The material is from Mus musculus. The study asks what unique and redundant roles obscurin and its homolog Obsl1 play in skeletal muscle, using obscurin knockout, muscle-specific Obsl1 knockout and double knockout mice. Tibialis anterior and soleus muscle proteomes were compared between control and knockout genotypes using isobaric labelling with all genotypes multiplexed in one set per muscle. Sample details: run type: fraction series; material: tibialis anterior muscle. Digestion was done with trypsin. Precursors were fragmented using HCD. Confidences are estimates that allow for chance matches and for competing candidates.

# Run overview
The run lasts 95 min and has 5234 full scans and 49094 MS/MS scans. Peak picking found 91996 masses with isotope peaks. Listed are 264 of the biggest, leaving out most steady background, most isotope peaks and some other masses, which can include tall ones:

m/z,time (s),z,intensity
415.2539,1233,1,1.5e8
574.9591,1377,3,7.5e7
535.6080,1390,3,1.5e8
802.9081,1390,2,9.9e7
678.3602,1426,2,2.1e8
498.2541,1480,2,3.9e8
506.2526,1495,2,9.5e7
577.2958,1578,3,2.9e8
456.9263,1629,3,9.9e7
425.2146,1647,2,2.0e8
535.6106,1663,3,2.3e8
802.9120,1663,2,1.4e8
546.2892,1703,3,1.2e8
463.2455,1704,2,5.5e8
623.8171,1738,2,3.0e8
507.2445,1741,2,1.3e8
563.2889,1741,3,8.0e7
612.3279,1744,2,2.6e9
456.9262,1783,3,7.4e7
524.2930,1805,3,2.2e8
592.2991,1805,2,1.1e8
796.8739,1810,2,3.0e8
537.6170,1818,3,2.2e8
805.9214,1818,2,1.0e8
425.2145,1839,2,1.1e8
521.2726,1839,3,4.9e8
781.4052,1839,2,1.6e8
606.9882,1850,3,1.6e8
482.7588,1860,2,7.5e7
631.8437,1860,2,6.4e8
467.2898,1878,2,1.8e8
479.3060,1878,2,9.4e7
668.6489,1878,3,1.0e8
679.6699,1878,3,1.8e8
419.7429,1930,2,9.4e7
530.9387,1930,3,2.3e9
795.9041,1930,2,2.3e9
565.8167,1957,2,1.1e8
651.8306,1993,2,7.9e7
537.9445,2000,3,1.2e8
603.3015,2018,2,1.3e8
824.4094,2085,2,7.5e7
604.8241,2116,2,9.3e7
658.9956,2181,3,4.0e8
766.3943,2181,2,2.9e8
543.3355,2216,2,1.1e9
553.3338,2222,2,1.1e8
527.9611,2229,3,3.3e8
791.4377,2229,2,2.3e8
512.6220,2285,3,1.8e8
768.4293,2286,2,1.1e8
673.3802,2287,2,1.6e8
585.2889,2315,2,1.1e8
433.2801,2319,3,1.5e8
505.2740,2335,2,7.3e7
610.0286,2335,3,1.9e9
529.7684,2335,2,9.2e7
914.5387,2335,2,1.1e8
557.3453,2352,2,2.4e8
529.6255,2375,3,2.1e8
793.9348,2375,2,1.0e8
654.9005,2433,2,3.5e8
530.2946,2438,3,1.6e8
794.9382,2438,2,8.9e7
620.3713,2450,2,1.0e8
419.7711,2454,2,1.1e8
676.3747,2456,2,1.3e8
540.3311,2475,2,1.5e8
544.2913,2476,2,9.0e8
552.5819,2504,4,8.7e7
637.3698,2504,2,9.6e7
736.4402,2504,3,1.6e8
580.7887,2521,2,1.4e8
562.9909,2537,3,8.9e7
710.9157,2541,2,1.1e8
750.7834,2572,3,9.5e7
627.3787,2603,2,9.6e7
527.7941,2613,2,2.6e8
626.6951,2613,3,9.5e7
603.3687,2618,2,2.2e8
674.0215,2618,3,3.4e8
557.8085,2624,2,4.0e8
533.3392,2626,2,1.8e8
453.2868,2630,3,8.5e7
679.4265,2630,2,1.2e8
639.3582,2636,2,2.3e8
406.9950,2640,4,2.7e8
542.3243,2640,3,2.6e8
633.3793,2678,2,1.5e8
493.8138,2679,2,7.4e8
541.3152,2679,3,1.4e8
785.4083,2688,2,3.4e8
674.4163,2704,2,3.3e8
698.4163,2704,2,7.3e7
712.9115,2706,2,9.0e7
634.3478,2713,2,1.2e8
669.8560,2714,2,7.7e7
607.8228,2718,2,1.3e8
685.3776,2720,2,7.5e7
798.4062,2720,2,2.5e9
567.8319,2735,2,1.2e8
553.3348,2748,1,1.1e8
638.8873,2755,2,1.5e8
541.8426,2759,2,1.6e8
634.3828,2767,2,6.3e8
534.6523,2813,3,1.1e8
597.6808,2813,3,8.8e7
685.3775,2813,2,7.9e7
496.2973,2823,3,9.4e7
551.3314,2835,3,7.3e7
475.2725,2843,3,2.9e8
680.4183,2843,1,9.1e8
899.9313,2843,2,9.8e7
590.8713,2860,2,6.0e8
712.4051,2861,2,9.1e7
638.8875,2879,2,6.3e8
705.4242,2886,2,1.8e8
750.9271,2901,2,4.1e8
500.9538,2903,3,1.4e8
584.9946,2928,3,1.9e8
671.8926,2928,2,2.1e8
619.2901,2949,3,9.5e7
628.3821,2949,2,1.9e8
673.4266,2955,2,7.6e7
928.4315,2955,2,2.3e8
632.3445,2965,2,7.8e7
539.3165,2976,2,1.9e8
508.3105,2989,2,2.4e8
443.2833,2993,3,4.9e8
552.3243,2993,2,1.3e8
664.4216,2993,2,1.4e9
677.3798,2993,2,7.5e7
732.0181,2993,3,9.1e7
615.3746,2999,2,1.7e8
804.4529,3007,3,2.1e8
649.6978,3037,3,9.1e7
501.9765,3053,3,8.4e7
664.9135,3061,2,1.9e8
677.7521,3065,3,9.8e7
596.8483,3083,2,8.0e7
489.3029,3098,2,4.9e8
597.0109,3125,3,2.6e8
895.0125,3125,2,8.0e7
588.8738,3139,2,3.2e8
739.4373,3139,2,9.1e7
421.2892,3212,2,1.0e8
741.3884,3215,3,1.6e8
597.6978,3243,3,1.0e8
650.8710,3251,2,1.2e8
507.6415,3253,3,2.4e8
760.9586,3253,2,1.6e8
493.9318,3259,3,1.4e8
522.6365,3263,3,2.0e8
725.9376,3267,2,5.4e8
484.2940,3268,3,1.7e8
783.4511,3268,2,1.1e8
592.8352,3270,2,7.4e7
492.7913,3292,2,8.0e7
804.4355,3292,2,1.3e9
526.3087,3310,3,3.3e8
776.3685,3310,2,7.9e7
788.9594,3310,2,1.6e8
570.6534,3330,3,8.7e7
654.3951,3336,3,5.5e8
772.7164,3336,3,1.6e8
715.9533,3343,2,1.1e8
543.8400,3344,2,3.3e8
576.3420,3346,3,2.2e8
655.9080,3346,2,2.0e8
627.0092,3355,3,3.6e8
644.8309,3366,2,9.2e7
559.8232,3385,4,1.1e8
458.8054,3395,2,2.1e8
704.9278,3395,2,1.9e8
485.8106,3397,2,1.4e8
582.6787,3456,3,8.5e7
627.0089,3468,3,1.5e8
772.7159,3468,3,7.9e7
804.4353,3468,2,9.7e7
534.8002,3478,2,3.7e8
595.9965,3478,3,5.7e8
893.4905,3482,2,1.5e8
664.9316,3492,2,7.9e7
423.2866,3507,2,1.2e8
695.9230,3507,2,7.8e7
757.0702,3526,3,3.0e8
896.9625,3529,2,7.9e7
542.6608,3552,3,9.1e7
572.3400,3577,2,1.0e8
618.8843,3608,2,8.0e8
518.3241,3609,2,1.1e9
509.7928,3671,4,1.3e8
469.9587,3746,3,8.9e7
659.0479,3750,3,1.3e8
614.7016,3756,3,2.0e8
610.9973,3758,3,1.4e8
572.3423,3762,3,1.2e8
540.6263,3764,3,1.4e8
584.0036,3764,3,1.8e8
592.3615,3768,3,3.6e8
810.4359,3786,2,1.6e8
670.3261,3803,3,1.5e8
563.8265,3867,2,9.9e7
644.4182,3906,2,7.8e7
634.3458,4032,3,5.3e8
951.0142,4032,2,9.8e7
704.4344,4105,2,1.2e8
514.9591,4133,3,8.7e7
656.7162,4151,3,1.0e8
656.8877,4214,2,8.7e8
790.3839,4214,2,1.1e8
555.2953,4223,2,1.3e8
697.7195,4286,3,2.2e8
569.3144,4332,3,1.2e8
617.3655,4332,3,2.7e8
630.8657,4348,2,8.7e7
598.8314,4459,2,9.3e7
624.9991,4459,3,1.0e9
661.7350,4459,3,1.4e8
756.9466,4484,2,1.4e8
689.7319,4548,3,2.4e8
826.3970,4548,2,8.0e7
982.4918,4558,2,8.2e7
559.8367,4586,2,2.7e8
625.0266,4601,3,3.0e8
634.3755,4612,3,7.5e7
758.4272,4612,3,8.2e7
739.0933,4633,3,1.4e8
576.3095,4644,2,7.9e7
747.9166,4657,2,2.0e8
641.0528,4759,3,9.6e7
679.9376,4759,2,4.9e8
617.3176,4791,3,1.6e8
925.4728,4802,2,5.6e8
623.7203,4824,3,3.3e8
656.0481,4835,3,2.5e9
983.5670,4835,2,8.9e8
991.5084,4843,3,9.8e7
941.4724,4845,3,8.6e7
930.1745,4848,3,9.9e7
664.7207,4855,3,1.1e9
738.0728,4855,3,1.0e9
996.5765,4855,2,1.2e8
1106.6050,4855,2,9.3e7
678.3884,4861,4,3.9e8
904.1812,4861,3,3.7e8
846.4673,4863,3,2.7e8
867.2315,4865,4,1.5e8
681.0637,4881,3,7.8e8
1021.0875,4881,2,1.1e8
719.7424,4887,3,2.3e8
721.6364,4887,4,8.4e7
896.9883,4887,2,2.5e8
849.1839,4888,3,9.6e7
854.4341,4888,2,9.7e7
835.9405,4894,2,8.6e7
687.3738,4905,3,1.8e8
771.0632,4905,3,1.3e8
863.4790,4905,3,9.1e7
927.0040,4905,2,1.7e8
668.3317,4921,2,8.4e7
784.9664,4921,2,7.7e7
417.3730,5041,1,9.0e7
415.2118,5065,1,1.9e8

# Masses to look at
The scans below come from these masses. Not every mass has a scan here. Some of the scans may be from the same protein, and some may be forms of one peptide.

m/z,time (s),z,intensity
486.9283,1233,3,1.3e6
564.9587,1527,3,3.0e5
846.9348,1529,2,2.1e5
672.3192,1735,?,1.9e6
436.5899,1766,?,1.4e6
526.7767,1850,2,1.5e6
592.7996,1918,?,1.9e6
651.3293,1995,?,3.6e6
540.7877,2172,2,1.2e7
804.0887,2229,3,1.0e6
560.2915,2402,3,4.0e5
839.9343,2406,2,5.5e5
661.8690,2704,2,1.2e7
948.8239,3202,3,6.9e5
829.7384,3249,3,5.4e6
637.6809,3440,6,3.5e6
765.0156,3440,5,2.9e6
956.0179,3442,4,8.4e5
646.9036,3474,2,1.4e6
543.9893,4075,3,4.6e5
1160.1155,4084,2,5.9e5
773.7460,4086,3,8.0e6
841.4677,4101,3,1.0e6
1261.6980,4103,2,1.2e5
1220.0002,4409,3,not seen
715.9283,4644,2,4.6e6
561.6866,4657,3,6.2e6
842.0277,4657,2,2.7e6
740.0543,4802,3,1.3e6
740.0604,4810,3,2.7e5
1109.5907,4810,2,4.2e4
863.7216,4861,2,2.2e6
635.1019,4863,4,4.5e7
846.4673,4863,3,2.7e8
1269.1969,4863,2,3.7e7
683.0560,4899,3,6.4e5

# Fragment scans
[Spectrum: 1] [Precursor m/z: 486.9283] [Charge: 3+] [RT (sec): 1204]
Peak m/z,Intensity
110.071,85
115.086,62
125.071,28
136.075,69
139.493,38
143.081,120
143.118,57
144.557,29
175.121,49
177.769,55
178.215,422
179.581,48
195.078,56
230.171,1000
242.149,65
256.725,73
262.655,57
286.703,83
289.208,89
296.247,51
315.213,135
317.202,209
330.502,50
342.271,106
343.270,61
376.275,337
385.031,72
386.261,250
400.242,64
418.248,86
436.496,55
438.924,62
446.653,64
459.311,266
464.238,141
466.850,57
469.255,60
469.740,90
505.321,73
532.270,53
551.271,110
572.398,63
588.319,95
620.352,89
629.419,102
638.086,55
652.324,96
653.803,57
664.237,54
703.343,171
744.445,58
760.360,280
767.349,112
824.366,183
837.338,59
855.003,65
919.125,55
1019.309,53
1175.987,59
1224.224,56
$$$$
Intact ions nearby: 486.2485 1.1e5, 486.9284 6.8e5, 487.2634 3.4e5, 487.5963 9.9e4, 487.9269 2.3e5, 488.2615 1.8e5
Match: (+229.16)-SM(+15.99)STDALMK(+229.16) isolated at M+1
ID confidence: probable
Protein: a variant or close relative of Citrate synthase, mitochondrial (Cs, Q9CZU6)
Peak assignments: 230.17 whole tag; 289.21 a1; 317.20 b1; 376.28 y1; 400.24 b2-CH4SO; 464.24 b2; 551.27 b3; 588.32 b4-CH4SO; 652.32 b4; 703.34 b5-CH4SO; 767.35 b5

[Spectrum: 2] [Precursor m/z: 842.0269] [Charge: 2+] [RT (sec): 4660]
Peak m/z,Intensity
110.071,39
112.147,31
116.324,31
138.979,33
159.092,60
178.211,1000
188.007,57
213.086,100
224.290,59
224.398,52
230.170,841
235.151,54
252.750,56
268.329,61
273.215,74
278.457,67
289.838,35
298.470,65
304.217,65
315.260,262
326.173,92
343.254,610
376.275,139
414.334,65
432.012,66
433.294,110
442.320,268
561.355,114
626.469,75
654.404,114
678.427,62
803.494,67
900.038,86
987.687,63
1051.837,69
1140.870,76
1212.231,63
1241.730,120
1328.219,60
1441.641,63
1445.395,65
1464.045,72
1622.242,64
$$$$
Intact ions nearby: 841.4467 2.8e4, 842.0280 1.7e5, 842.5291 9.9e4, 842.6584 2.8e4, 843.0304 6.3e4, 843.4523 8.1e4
Match: (+229.16)-IVPDILLEQGK(+229.16)
ID confidence: confident
Protein: Citrate synthase, mitochondrial (Cs, Q9CZU6) (or a close relative)
Peak assignments: 230.17 whole tag; 315.26 a1; 326.17 int(PDI); 343.25 b1; 376.28 y1; 433.29 y2; 442.32 b2; 561.36 y3; 654.40 b4; 1241.73 y9

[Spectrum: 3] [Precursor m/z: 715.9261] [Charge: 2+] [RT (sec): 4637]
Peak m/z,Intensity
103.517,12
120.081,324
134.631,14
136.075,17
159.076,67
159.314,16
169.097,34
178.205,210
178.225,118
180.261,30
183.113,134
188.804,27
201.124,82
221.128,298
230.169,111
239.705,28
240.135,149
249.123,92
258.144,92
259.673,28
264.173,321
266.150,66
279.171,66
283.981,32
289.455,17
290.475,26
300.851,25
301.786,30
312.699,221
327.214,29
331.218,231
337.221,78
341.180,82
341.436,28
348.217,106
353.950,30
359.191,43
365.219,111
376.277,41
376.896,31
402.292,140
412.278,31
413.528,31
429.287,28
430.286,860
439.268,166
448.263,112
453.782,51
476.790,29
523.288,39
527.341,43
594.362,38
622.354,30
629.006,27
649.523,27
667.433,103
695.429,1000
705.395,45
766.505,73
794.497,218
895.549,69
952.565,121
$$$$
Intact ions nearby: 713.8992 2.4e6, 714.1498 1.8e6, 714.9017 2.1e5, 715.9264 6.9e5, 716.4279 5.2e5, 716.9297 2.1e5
Match: (+229.16)-TVPPAVTGVTFL
ID confidence: confident
Protein: Fructose-bisphosphate aldolase A (Aldoa, P05064)
Peak assignments: 120.08 imm(F); 159.08 int(TG); 169.10 int(PA); 183.11 int(VT-H2O); 201.12 int(VT); 221.13 int(TF-CO); 230.17 whole tag; 240.14 int(VTG-H2O); 249.12 int(TF); 258.14 int(VTG); 266.15 int(PPA); 279.17 y2; 331.22 b1; 359.19 int(TGVT); 365.22 int(VPPA); 402.29 a2; 412.28 b2-H2O; 430.29 b2; 523.29 int(PPAVTG); 527.34 b3; 667.43 a5; 695.43 b5; 766.51 a6; 794.50 b6; 895.55 b7; 952.57 b8

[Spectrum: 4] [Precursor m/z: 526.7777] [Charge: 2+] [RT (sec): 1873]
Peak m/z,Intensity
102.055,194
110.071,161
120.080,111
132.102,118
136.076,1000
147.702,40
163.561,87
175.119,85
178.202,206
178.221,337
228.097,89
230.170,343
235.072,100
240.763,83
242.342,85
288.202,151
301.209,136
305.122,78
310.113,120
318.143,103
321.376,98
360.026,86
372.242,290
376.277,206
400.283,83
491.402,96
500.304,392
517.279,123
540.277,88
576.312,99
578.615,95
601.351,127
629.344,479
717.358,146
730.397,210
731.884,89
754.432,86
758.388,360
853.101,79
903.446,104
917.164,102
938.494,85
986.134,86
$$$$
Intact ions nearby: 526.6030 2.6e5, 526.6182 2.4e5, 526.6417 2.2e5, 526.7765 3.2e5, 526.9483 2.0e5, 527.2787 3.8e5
Match: (+229.16)-AAQEEYI
ID confidence: confident
Protein: Fructose-bisphosphate aldolase A (Aldoa, P05064) (or a close relative)
Peak assignments: 102.06 imm(E); 132.10 y1; 136.08 imm(Y); 230.17 whole tag; 301.21 b1; 372.24 b2; 500.30 b3; 601.35 a4; 629.34 b4; 730.40 a5; 758.39 b5; 903.45 b6-H2O

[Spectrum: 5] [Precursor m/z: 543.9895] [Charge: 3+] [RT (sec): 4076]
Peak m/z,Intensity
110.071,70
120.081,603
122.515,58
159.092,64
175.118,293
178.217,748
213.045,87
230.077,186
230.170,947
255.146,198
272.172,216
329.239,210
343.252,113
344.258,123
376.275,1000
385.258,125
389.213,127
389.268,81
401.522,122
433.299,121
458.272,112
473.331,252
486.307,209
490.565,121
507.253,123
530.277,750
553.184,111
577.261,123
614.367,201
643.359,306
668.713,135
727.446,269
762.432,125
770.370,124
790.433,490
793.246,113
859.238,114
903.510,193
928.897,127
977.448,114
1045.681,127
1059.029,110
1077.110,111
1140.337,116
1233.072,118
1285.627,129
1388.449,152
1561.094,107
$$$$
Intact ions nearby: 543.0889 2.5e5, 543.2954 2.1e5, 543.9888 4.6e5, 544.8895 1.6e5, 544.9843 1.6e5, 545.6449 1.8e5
Match: (+229.16)-GQDIFIIQTIPR
ID confidence: confident
Protein: Phosphoribosyl pyrophosphate synthase-associated protein 1 (Prpsap1, Q9D0M1)
Peak assignments: 120.08 imm(F); 175.12 y1; 230.17 whole tag; 255.15 y2-NH3; 272.17 y2; 385.26 y3; 486.31 y4; 530.28 b3; 614.37 y5; 643.36 b4; 727.45 y6; 762.43 a5; 790.43 b5; 903.51 b6

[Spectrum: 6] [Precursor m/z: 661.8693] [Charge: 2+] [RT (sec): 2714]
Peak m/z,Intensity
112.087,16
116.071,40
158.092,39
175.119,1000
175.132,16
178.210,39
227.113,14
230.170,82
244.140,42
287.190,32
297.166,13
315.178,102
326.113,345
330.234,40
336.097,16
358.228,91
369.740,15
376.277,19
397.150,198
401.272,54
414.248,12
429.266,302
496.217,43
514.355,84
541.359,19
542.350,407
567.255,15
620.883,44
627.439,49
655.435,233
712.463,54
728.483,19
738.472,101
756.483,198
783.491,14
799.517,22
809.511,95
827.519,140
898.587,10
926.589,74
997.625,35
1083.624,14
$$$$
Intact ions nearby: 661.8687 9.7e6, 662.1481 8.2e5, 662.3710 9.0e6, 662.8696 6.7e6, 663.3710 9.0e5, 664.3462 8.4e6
Match: no reliable match

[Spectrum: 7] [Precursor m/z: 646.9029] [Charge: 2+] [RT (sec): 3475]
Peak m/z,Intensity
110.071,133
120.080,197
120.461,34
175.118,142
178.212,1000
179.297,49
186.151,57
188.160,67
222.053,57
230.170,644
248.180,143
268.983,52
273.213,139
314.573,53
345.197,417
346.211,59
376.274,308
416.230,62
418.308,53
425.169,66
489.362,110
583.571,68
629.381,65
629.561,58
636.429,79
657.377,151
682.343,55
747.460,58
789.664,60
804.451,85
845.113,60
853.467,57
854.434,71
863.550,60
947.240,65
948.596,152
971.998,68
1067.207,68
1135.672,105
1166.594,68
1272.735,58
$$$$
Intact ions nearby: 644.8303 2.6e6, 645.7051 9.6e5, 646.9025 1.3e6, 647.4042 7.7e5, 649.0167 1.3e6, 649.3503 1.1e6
Match: (+229.16)-DAQLFIK(+229.16)
ID confidence: probable
Protein: a variant or close relative of Catalase (Cat, P24270)
Peak assignments: 120.08 imm(F); 230.17 whole tag; 345.20 b1; 376.27 y1; 416.23 b2; 489.36 y2; 629.38 a4; 636.43 y3; 657.38 b4; 804.45 b5; 948.60 y6

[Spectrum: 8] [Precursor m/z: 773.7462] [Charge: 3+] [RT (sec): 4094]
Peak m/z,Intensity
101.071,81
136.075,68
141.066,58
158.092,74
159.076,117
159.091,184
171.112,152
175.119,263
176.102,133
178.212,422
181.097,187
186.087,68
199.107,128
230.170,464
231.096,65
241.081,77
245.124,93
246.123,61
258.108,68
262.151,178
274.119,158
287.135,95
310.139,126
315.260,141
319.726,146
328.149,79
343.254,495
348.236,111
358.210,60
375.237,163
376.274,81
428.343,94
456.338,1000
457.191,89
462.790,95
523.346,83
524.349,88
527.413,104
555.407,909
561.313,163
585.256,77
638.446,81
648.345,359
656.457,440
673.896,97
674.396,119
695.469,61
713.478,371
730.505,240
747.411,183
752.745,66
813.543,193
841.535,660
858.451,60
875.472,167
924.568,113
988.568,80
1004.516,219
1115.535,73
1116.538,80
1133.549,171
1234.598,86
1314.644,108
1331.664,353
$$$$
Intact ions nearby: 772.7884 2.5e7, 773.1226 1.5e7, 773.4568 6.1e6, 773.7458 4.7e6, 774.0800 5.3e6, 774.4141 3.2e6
Match: (+229.16)-LLVTGQM(+15.99)PTEEQVSWLSR
ID confidence: confident
Protein: Citrate synthase, mitochondrial (Cs, Q9CZU6)
Peak assignments: 101.07 imm(Q); 141.07 int(TG-H2O); 158.09 y1-NH3; 159.08 int(TG); 159.09 imm(W); 171.11 int(PT-CO); 175.12 y1; 181.10 int(PT-H2O); 186.09 int(GQ); 199.11 int(PT); 230.17 whole tag; 231.10 int(TE); 245.12 y2-NH3; 246.12 int(SW-CO); 258.11 int(EQ); 262.15 y2; 274.12 int(SW); 287.14 int(TGQ); 310.14 int(PTE-H2O); 315.26 a1; 328.15 int(PTE); 343.25 b1; 358.21 y3-NH3; 375.24 y3; 428.34 a2; 456.34 b2; 457.19 int(PTEE); 527.41 a3; 555.41 b3; 561.31 y4; 638.45 b4-H2O; 648.35 y5; 656.46 b4; 695.47 b5-H2O; 713.48 b5; 747.41 y6; 813.54 a6; 841.54 b6; 858.45 y7-NH3; 875.47 y7; 924.57 b7-CH4SO; 988.57 b7; 1004.52 y8; 1116.54 y9-NH3; 1133.55 y9; 1234.60 y10; 1314.64 y11-NH3; 1331.66 y11

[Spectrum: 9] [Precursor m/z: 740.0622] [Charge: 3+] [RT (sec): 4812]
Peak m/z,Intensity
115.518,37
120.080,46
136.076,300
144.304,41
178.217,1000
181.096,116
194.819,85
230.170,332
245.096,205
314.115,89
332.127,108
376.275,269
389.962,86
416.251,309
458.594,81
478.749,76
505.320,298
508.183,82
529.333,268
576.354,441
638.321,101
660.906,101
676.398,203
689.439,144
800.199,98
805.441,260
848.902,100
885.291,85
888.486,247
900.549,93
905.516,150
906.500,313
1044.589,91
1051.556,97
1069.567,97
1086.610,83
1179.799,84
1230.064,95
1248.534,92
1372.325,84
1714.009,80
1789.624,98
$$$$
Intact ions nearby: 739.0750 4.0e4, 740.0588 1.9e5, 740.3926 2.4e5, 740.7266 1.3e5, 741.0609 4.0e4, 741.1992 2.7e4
Match: (+229.16)-WLFETYPM(+15.99)SELAEK(+229.16)
ID confidence: probable
Protein: Xin actin-binding repeat-containing protein 1 (Xirp1, O70373)
Peak assignments: 120.08 imm(F); 136.08 imm(Y); 230.17 whole tag; 245.10 int(PM(+15.99)); 314.12 int(PM(+15.99)S-H2O); 332.13 int(PM(+15.99)S); 376.28 y1; 416.25 b1; 505.32 y2; 529.33 b2; 576.35 y3; 676.40 b3; 689.44 y4; 805.44 b4; 888.49 b5-H2O; 905.52 y6; 906.50 b5; 1051.56 b6-H2O; 1069.57 b6

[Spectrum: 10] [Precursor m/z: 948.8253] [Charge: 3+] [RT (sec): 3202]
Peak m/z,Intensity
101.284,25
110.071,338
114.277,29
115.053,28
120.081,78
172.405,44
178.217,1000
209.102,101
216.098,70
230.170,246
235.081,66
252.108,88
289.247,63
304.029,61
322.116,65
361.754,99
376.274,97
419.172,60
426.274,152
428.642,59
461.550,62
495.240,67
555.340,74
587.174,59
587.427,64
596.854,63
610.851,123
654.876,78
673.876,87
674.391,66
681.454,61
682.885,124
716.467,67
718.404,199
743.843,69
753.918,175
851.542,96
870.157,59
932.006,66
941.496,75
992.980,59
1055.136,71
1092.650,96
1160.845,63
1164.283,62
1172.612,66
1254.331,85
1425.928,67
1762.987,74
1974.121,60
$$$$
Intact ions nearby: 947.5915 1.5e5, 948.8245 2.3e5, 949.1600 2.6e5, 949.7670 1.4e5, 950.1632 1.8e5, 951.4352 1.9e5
Match: (+229.16)-K(+229.16)YTPSGQSGAAASESLFISNHAY
ID confidence: probable
Protein: Fructose-bisphosphate aldolase A (Aldoa, P05064)
Peak assignments: 110.07 imm(H); 120.08 imm(F); 216.10 int(SGA); 230.17 whole tag; 426.27 b3²⁺; 587.43 b1; 610.85 b7²⁺; 673.88 b9-H2O²⁺; 682.89 b9²⁺; 718.40 b10²⁺; 753.92 b11²⁺; 851.54 b3; 1092.65 b6

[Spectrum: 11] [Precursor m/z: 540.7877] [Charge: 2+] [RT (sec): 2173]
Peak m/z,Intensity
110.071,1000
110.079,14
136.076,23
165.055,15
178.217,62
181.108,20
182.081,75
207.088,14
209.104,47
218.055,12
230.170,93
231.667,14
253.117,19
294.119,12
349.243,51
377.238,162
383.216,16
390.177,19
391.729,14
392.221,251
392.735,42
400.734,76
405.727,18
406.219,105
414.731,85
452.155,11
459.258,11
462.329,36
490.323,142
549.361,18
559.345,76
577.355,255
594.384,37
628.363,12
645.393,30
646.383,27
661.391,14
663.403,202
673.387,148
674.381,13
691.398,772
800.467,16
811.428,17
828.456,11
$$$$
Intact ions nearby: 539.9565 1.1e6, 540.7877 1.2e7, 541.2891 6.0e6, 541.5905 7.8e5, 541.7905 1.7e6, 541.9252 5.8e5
Match: (+229.16)-FISNHAY
ID confidence: confident
Protein: Fructose-bisphosphate aldolase A (Aldoa, P05064)
Peak assignments: 110.07 imm(H); 136.08 imm(Y); 181.11 int(HA-CO); 182.08 y1; 209.10 int(HA); 230.17 whole tag; 253.12 y2; 349.24 a1; 377.24 b1; 390.18 y3; 405.73 b5-H2O²⁺; 406.22 b5-NH3²⁺; 414.73 b5²⁺; 462.33 a2; 490.32 b2; 549.36 a3; 559.35 b3-H2O; 577.36 b3; 663.40 a4; 673.39 b4-H2O; 691.40 b4; 800.47 a5; 811.43 b5-NH3; 828.46 b5

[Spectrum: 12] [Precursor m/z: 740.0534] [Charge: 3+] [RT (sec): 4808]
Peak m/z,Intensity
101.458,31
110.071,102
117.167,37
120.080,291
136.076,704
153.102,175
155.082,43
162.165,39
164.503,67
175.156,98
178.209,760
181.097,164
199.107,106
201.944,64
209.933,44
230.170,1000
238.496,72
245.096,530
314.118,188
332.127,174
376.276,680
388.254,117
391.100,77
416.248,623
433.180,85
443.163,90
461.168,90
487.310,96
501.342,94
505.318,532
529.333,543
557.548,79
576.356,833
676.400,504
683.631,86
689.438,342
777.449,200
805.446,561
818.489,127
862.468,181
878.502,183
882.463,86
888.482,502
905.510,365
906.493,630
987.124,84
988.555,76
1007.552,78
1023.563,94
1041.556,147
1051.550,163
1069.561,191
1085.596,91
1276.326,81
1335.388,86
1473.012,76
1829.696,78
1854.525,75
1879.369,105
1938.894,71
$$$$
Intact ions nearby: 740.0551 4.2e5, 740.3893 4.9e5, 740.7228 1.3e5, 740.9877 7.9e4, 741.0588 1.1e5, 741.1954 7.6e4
The same precursor as scan 9 and at about the same time. Shared peaks include scan 9's b4, b5, b6, y1, y2, y3, y4 and y6.
Match: (+229.16)-WLFETYPM(+15.99)SELAEK(+229.16)
ID confidence: confident
Protein: Xin actin-binding repeat-containing protein 1 (Xirp1, O70373)
Peak assignments: 120.08 imm(F); 136.08 imm(Y); 230.17 whole tag; 245.10 int(PM(+15.99)); 314.12 int(PM(+15.99)S-H2O); 332.13 int(PM(+15.99)S); 376.28 y1; 388.25 a1; 416.25 b1; 461.17 int(PM(+15.99)SE); 487.31 y2-H2O; 501.34 a2; 505.32 y2; 529.33 b2; 576.36 y3; 676.40 b3; 689.44 y4; 777.45 a4; 805.45 b4; 818.49 y5; 878.50 a5; 888.48 b5-H2O; 905.51 y6; 906.49 b5; 988.56 y7-CH4SO; 1041.56 a6; 1051.55 b6-H2O; 1069.56 b6

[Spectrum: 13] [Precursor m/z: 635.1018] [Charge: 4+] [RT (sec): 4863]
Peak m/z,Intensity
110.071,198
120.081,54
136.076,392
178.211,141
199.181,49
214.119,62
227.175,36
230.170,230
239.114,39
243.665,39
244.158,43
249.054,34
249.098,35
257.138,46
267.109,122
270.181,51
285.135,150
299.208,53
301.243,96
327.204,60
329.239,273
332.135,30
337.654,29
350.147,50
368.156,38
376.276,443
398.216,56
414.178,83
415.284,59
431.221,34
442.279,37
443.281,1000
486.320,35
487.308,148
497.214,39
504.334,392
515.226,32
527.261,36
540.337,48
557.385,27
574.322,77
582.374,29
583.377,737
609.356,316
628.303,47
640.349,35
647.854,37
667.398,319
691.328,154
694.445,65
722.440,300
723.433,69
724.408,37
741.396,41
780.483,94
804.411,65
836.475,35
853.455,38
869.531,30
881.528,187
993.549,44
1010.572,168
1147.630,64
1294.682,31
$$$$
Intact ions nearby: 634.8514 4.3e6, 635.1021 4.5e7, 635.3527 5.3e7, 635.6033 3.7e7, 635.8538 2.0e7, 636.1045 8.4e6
Match: (+229.16)-VNPC(+47.98)IGGVILFHETLYQK(+229.16)
ID confidence: probable
Protein: Fructose-bisphosphate aldolase A (Aldoa, P05064)
Peak assignments: 110.07 imm(H); 120.08 imm(F); 136.08 imm(Y); 199.18 int(IL-CO); 214.12 int(GGV); 227.18 int(IL); 230.17 whole tag; 239.11 int(HE-CO); 244.16 y2-NH3²⁺; 249.05 int(PC(+47.98)); 249.10 int(HE-H2O); 257.14 int(FH-CO); 267.11 int(HE); 270.18 int(GVI); 285.14 int(FH); 301.24 a1; 327.20 int(IGGV); 329.24 b1; 350.15 int(HET-H2O); 368.16 int(HET); 376.28 y1; 398.22 int(LFH); 414.18 int(FHE); 415.28 a2; 443.28 b2; 486.32 y2-H2O; 487.31 y2-NH3; 504.33 y2; 515.23 int(FHET); 527.26 int(LFHE); 540.34 b3; 574.32 y7²⁺; 647.85 y8²⁺; 667.40 y3; 691.33 b4; 780.48 y4; 804.41 b5; 881.53 y5; 993.55 y6-NH3; 1010.57 y6; 1147.63 y7

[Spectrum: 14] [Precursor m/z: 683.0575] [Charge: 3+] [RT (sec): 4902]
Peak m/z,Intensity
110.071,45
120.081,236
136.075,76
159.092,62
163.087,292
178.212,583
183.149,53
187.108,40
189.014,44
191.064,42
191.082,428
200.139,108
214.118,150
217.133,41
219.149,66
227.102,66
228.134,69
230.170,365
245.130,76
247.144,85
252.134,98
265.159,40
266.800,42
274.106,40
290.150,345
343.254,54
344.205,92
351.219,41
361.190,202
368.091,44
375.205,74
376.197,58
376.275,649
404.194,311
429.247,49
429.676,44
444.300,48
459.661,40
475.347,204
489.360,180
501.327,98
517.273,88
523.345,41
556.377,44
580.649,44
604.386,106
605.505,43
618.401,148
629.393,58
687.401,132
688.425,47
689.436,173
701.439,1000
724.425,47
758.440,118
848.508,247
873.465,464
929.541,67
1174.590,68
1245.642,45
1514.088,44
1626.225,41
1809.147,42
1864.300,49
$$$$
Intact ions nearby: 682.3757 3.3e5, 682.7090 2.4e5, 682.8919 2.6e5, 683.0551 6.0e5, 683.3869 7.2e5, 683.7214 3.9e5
Match: (+229.16)-LTGWADVSDALAELK(+229.16)
ID confidence: confident
Protein: Solute carrier family 2, facilitated glucose transporter member 4 (Slc2a4, P14142)
Peak assignments: 159.09 imm(W); 230.17 whole tag; 343.25 b1; 376.28 y1; 444.30 b2; 489.36 y2; 501.33 b3; 618.40 y3; 687.40 b4; 689.44 y4; 758.44 b5; 873.47 b6; 1174.59 b9; 1245.64 b10

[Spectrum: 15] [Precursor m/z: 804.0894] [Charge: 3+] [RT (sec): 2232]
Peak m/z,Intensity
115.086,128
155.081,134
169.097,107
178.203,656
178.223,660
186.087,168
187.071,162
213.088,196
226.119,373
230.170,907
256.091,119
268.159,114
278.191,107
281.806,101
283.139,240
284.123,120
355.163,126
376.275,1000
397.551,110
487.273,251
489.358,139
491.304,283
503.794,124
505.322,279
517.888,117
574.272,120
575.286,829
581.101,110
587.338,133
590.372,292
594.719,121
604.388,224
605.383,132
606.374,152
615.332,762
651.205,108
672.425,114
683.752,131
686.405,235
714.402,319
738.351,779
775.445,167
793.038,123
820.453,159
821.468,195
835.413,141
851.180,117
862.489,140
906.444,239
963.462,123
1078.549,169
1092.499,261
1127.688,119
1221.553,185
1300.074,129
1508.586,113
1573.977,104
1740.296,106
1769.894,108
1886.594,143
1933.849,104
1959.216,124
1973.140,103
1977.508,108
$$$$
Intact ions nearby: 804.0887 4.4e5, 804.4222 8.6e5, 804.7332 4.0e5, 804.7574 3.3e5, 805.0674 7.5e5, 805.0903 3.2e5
Match: (+229.16)-QEQVPGEPDPQGVSEVEK(+229.16)
ID confidence: probable
Protein: Opioid growth factor receptor (Ogfr, Q99PG2)
Peak assignments: 230.17 whole tag; 283.14 int(PQG); 284.12 int(PGE); 376.28 y1; 487.27 b2; 505.32 y2; 587.34 a3; 604.39 y3; 615.33 b3; 686.41 a4; 714.40 b4; 820.45 y5
Probable second peptide in the scan: (+229.16)-ETDYPAGEELSESGQVDK(+229.16), charge 3, m/z 804.73; its peaks: 491.30 y2; 575.29 b3; 590.37 y3; 738.35 b4; 862.49 y6; 906.44 b6; 963.46 b7; 1221.55 b9

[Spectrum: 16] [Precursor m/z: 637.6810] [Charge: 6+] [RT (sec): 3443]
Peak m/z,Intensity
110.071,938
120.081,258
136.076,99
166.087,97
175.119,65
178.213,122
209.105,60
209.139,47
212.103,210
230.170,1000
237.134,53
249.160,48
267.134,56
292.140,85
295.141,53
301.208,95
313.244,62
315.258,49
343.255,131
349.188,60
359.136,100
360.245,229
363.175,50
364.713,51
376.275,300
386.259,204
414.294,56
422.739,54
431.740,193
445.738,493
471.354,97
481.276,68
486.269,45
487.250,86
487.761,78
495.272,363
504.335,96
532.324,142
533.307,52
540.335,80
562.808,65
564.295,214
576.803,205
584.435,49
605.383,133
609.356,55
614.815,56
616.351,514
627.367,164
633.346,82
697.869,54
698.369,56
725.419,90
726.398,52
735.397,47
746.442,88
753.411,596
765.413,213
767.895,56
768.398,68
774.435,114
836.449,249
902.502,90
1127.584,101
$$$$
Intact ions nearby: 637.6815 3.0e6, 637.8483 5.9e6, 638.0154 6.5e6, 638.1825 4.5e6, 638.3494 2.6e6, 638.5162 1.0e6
Match: (+229.16)-ALSDHHVYLEGTLLK(+229.16)PNM(+15.99)VTPGHAC(+57.02)TQK(+229.16)
ID confidence: confident
Protein: Fructose-bisphosphate aldolase A (Aldoa, P05064)
Peak assignments: 110.07 imm(H); 136.08 imm(Y); 209.11 int(HA); 209.14 int(HV-CO); 212.10 int(PN); 230.17 whole tag; 237.13 int(HV); 292.14 int(PGH); 301.21 b1; 359.14 int(PNM(+15.99)); 363.18 int(PGHA); 376.28 y1; 414.29 b2; 445.74 b6²⁺; 486.27 b7-H2O²⁺; 495.27 b7²⁺; 504.34 y2; 564.30 y8²⁺; 576.80 b8²⁺; 584.44 int(LLK(+229.16)); 605.38 y3; 614.82 y9²⁺; 616.35 b4; 633.35 b9²⁺; 697.87 b10²⁺; 698.37 b10²⁺ M+1; 725.42 a5; 735.40 b5-H2O; 753.41 b5; 765.41 y4; 767.90 b12-H2O²⁺; 768.40 b12-H2O²⁺ M+1; 836.45 y5; 1127.58 y8

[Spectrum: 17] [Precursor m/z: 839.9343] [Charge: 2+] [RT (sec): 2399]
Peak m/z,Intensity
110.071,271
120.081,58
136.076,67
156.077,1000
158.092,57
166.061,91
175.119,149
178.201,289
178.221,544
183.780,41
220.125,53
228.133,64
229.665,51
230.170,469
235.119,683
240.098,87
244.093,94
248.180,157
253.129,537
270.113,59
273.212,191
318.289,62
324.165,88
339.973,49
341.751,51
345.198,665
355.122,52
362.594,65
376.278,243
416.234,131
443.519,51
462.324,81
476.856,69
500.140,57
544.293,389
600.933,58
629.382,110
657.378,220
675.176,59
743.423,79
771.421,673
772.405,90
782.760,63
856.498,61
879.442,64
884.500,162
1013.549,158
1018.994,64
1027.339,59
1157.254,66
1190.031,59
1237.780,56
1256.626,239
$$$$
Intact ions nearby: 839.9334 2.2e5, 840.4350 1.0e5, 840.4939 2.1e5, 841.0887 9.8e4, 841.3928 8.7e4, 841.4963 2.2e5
Match: (+229.16)-N(+0.98)AQLNIEQDVAPH
ID confidence: confident
Protein: Nicotinamide phosphoribosyltransferase (Nampt, Q99KQ4)
Peak assignments: 110.07 imm(H); 156.08 y1; 228.13 int(LN); 230.17 whole tag; 235.12 y2-H2O; 244.09 int(QD); 253.13 y2; 324.17 y3; 345.20 b1; 416.23 b2; 544.29 b3; 629.38 a4; 657.38 b4; 743.42 a5; 771.42 b5; 884.50 b6; 1013.55 b7; 1256.63 b9

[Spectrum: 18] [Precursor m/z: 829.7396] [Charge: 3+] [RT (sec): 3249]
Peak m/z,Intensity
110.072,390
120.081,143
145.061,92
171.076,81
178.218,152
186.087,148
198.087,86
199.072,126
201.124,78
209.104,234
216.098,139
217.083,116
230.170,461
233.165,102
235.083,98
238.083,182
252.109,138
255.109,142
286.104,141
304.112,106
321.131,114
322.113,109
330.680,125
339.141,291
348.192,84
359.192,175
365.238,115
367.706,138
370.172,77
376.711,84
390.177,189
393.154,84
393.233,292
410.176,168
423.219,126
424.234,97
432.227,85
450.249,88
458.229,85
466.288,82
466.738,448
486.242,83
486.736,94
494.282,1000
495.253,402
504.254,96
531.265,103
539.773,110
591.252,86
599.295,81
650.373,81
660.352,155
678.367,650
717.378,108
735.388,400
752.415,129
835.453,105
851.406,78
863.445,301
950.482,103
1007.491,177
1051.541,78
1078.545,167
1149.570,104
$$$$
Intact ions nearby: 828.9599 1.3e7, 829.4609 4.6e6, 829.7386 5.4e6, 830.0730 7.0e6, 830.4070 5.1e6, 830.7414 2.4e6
Match: (+229.16)-YTPSGQSGAAASESLFISNHAY
ID confidence: confident
Protein: Fructose-bisphosphate aldolase A (Aldoa, P05064)
Peak assignments: 110.07 imm(H); 120.08 imm(F); 145.06 int(SG); 186.09 int(GQ); 198.09 int(QS-H2O); 199.07 int(SE-H2O); 201.12 int(SL); 209.10 int(HA); 216.10 int(QS); 217.08 int(SE); 230.17 whole tag; 252.11 int(NH); 286.10 int(SES-H2O); 304.11 int(SES); 321.13 int(SNH-H2O); 339.14 int(SNH); 348.19 int(SLF); 365.24 a1; 370.17 int(PSGQ); 390.18 y3; 393.23 b1; 410.18 int(SNHA); 466.29 a2; 494.28 b2; 591.25 y5; 650.37 a4; 660.35 b4-H2O; 678.37 b4; 717.38 b5-H2O; 735.39 b5; 835.45 a6; 851.41 y7; 863.45 b6; 950.48 b7; 1007.49 b8; 1078.55 b9; 1149.57 b10

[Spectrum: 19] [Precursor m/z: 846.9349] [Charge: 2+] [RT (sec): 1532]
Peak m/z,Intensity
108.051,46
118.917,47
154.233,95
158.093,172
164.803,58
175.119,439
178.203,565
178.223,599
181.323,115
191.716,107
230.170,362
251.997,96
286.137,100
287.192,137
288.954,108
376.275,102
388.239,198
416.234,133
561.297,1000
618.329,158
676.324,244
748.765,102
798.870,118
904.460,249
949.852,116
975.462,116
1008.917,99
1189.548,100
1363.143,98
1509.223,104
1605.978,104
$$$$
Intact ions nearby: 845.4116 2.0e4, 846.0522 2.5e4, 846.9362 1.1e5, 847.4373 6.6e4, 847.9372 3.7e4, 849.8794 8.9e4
Match: (+229.16)-GETTTQGLDGLSER
ID confidence: confident
Protein: Fructose-bisphosphate aldolase A (Aldoa, P05064)
Peak assignments: 158.09 y1-NH3; 175.12 y1; 230.17 whole tag; 287.19 b1; 388.24 a2; 416.23 b2; 561.30 y5; 618.33 b4; 676.32 y6; 904.46 b7

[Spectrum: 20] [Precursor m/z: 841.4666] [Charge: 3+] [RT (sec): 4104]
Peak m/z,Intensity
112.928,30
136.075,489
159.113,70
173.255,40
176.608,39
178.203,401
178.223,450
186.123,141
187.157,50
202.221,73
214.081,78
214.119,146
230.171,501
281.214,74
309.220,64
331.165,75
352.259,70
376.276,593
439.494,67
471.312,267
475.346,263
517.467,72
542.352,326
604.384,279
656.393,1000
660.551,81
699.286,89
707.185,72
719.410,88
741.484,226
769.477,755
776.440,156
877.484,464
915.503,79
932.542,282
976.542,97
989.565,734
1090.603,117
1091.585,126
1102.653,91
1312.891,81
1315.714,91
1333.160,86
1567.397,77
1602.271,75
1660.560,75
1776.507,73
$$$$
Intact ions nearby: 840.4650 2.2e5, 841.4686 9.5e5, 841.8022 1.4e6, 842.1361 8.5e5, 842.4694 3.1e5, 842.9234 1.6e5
Match: (+229.16)-AGLANLYGISGSVNVTGDEVK(+229.16)
ID confidence: confident
Protein: Fructose-1,6-bisphosphatase isozyme 2 (Fbp2, P70695)
Peak assignments: 136.08 imm(Y); 186.12 int(VN-CO); 214.12 int(VN); 230.17 whole tag; 376.28 y1; 471.31 b3; 475.35 y2; 542.35 b4; 604.38 y3; 656.39 b5; 719.41 y4; 741.48 a6; 769.48 b6; 776.44 y5; 877.48 y6; 915.50 b7-NH3; 932.54 b7; 976.54 y7; 989.57 b8; 1090.60 y8; 1102.65 b9; 1315.71 b12-H2O

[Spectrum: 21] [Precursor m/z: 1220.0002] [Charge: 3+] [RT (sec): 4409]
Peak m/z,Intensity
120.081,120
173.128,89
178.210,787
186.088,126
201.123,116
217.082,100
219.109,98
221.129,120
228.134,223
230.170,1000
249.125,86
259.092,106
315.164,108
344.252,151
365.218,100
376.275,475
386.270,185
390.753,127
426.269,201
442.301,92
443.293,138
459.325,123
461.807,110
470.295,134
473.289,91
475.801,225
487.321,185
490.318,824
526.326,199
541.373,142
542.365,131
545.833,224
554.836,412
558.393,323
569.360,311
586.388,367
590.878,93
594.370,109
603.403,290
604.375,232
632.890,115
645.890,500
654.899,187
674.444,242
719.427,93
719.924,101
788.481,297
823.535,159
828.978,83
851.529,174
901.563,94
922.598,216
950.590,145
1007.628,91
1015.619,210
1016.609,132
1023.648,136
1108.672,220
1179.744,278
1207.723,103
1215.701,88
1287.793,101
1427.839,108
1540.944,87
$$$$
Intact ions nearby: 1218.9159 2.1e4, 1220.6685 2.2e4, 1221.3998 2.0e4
Match: (+229.16)-RTVPPAVTGVTFLSGGQSEEEASINLNAINK(+229.16)
ID confidence: confident
Protein: Fructose-bisphosphate aldolase A (Aldoa, P05064)
Peak assignments: 120.08 imm(F); 173.13 int(TV-CO); 186.09 int(GQ); 201.12 int(TV); 217.08 int(SE); 221.13 int(TF-CO); 228.13 int(IN); 230.17 whole tag; 249.13 int(TF); 259.09 int(EE); 315.16 int(SIN); 365.22 int(VPPA); 376.28 y1; 386.27 b1; 390.75 b5²⁺; 426.27 b6²⁺; 459.33 a2; 470.30 b2-NH3; 473.29 y2-NH3; 475.80 b7²⁺; 487.32 b2; 490.32 y2; 526.33 b8²⁺; 545.83 b9-H2O²⁺; 554.84 b9²⁺; 558.39 a3; 569.36 b3-NH3; 586.39 b3; 603.40 y3; 604.38 b10²⁺; 645.89 b11-H2O²⁺; 654.90 b11²⁺; 674.44 y4; 719.43 b12-H2O²⁺; 719.92 b12-NH3²⁺; 788.48 y5; 823.54 a6; 851.53 b6; 901.56 y6; 922.60 a7; 950.59 b7; 1015.62 y7; 1108.67 b9; 1179.74 a10; 1207.72 b10

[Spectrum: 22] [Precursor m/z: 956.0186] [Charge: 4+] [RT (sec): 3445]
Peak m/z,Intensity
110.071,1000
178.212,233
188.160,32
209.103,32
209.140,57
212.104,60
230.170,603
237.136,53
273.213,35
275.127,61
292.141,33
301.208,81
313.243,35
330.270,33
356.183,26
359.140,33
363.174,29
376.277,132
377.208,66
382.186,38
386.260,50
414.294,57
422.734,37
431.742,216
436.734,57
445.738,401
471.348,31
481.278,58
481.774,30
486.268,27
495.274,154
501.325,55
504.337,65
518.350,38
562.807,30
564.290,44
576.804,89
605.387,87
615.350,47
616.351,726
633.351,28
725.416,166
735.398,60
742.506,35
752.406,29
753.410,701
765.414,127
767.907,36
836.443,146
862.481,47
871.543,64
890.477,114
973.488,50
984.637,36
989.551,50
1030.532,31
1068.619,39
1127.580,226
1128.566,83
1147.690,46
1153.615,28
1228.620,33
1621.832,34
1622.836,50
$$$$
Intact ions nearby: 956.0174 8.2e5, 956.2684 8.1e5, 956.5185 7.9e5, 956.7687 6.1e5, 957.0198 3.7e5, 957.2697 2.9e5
Same neutral mass as scan 16, in a different charge state and at about the same time. Recurring here: scan 16's b9²⁺, y1, y2, y3, y4, y5, y8 and y8²⁺.
Match: (+229.16)-ALSDHHVYLEGTLLK(+229.16)PNM(+15.99)VTPGHAC(+57.02)TQK(+229.16)
ID confidence: confident
Protein: Fructose-bisphosphate aldolase A (Aldoa, P05064)
Peak assignments: 110.07 imm(H); 209.10 int(HA); 209.14 int(HV-CO); 212.10 int(PN); 230.17 whole tag; 237.14 int(HV); 273.21 a1; 275.13 int(HH); 292.14 int(PGH); 301.21 b1; 359.14 int(PNM(+15.99)); 376.28 y1; 377.21 b5²⁺; 414.29 b2; 436.73 b6-H2O²⁺; 445.74 b6²⁺; 471.35 int(LK(+229.16)); 486.27 b7-H2O²⁺; 495.27 b7²⁺; 501.33 b3; 504.34 y2; 564.29 y8²⁺; 576.80 b8²⁺; 605.39 y3; 616.35 b4; 633.35 b9²⁺; 725.42 a5; 735.40 b5-H2O; 753.41 b5; 765.41 y4; 767.91 b12-H2O²⁺; 836.44 y5; 862.48 a6; 890.48 b6; 989.55 b7; 1030.53 y7; 1068.62 b15²⁺; 1127.58 y8; 1228.62 y9; 1621.83 y13-CH4SO; 1622.84 y13-CH4SO M+1

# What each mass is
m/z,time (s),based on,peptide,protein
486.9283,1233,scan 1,(+229.16)-SM(+15.99)STDALMK(+229.16) isolated at M+1,a variant or close relative of Cs
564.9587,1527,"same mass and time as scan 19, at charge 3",(+229.16)-GETTTQGLDGLSER,Aldoa
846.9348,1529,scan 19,(+229.16)-GETTTQGLDGLSER,Aldoa
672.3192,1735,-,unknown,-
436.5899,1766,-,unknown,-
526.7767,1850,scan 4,(+229.16)-AAQEEYI,Aldoa (or a close relative)
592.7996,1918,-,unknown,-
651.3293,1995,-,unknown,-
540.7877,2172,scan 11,(+229.16)-FISNHAY,Aldoa
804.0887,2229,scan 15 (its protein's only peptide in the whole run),(+229.16)-QEQVPGEPDPQGVSEVEK(+229.16),Ogfr (rests on one peptide)
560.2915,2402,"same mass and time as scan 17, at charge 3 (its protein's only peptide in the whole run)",(+229.16)-N(+0.98)AQLNIEQDVAPH,Nampt (rests on one peptide)
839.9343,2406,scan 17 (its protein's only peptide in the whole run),(+229.16)-N(+0.98)AQLNIEQDVAPH,Nampt (rests on one peptide)
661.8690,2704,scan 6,unknown,-
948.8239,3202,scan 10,(+229.16)-K(+229.16)YTPSGQSGAAASESLFISNHAY,Aldoa
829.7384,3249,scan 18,(+229.16)-YTPSGQSGAAASESLFISNHAY,Aldoa
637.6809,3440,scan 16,(+229.16)-ALSDHHVYLEGTLLK(+229.16)PNM(+15.99)VTPGHAC(+57.02)TQK(+229.16),Aldoa
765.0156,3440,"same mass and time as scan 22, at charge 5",(+229.16)-ALSDHHVYLEGTLLK(+229.16)PNM(+15.99)VTPGHAC(+57.02)TQK(+229.16),Aldoa
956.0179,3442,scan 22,(+229.16)-ALSDHHVYLEGTLLK(+229.16)PNM(+15.99)VTPGHAC(+57.02)TQK(+229.16),Aldoa
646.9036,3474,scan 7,(+229.16)-DAQLFIK(+229.16),a variant or close relative of Cat
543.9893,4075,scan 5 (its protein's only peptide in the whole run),(+229.16)-GQDIFIIQTIPR,Prpsap1 (rests on one peptide)
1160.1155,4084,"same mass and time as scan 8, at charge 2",(+229.16)-LLVTGQM(+15.99)PTEEQVSWLSR,Cs
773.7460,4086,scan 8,(+229.16)-LLVTGQM(+15.99)PTEEQVSWLSR,Cs
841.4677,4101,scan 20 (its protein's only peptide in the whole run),(+229.16)-AGLANLYGISGSVNVTGDEVK(+229.16),Fbp2 (rests on one peptide)
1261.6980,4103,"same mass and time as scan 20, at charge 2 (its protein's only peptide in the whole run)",(+229.16)-AGLANLYGISGSVNVTGDEVK(+229.16),Fbp2 (rests on one peptide)
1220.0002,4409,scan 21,(+229.16)-RTVPPAVTGVTFLSGGQSEEEASINLNAINK(+229.16),Aldoa
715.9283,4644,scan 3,(+229.16)-TVPPAVTGVTFL,Aldoa
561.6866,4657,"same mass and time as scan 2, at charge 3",(+229.16)-IVPDILLEQGK(+229.16),Cs (or a close relative)
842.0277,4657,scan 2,(+229.16)-IVPDILLEQGK(+229.16),Cs (or a close relative)
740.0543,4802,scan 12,(+229.16)-WLFETYPM(+15.99)SELAEK(+229.16),Xirp1
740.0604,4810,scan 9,(+229.16)-WLFETYPM(+15.99)SELAEK(+229.16),Xirp1
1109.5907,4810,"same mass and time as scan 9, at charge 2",(+229.16)-WLFETYPM(+15.99)SELAEK(+229.16),Xirp1
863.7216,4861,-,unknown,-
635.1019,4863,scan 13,(+229.16)-VNPC(+47.98)IGGVILFHETLYQK(+229.16),Aldoa
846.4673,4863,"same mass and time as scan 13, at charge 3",(+229.16)-VNPC(+47.98)IGGVILFHETLYQK(+229.16),Aldoa
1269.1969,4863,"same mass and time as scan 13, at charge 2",(+229.16)-VNPC(+47.98)IGGVILFHETLYQK(+229.16),Aldoa
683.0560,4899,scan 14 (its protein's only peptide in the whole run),(+229.16)-LTGWADVSDALAELK(+229.16),Slc2a4 (rests on one peptide)

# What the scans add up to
- Scans 1, 2 and 8: 3 peptides of Citrate synthase, mitochondrial (Cs, Q9CZU6) or of its close relatives.
- Scans 3, 4, 10, 11, 13, 16, 18, 19, 21 and 22: 9 peptides of Fructose-bisphosphate aldolase A (Aldoa, P05064). These scans cover residues 70-87, 121-134, 216-243, 259-289, 323-329 and 342-364 of its 364 residues. 1 of the peptides could also come from a close relative.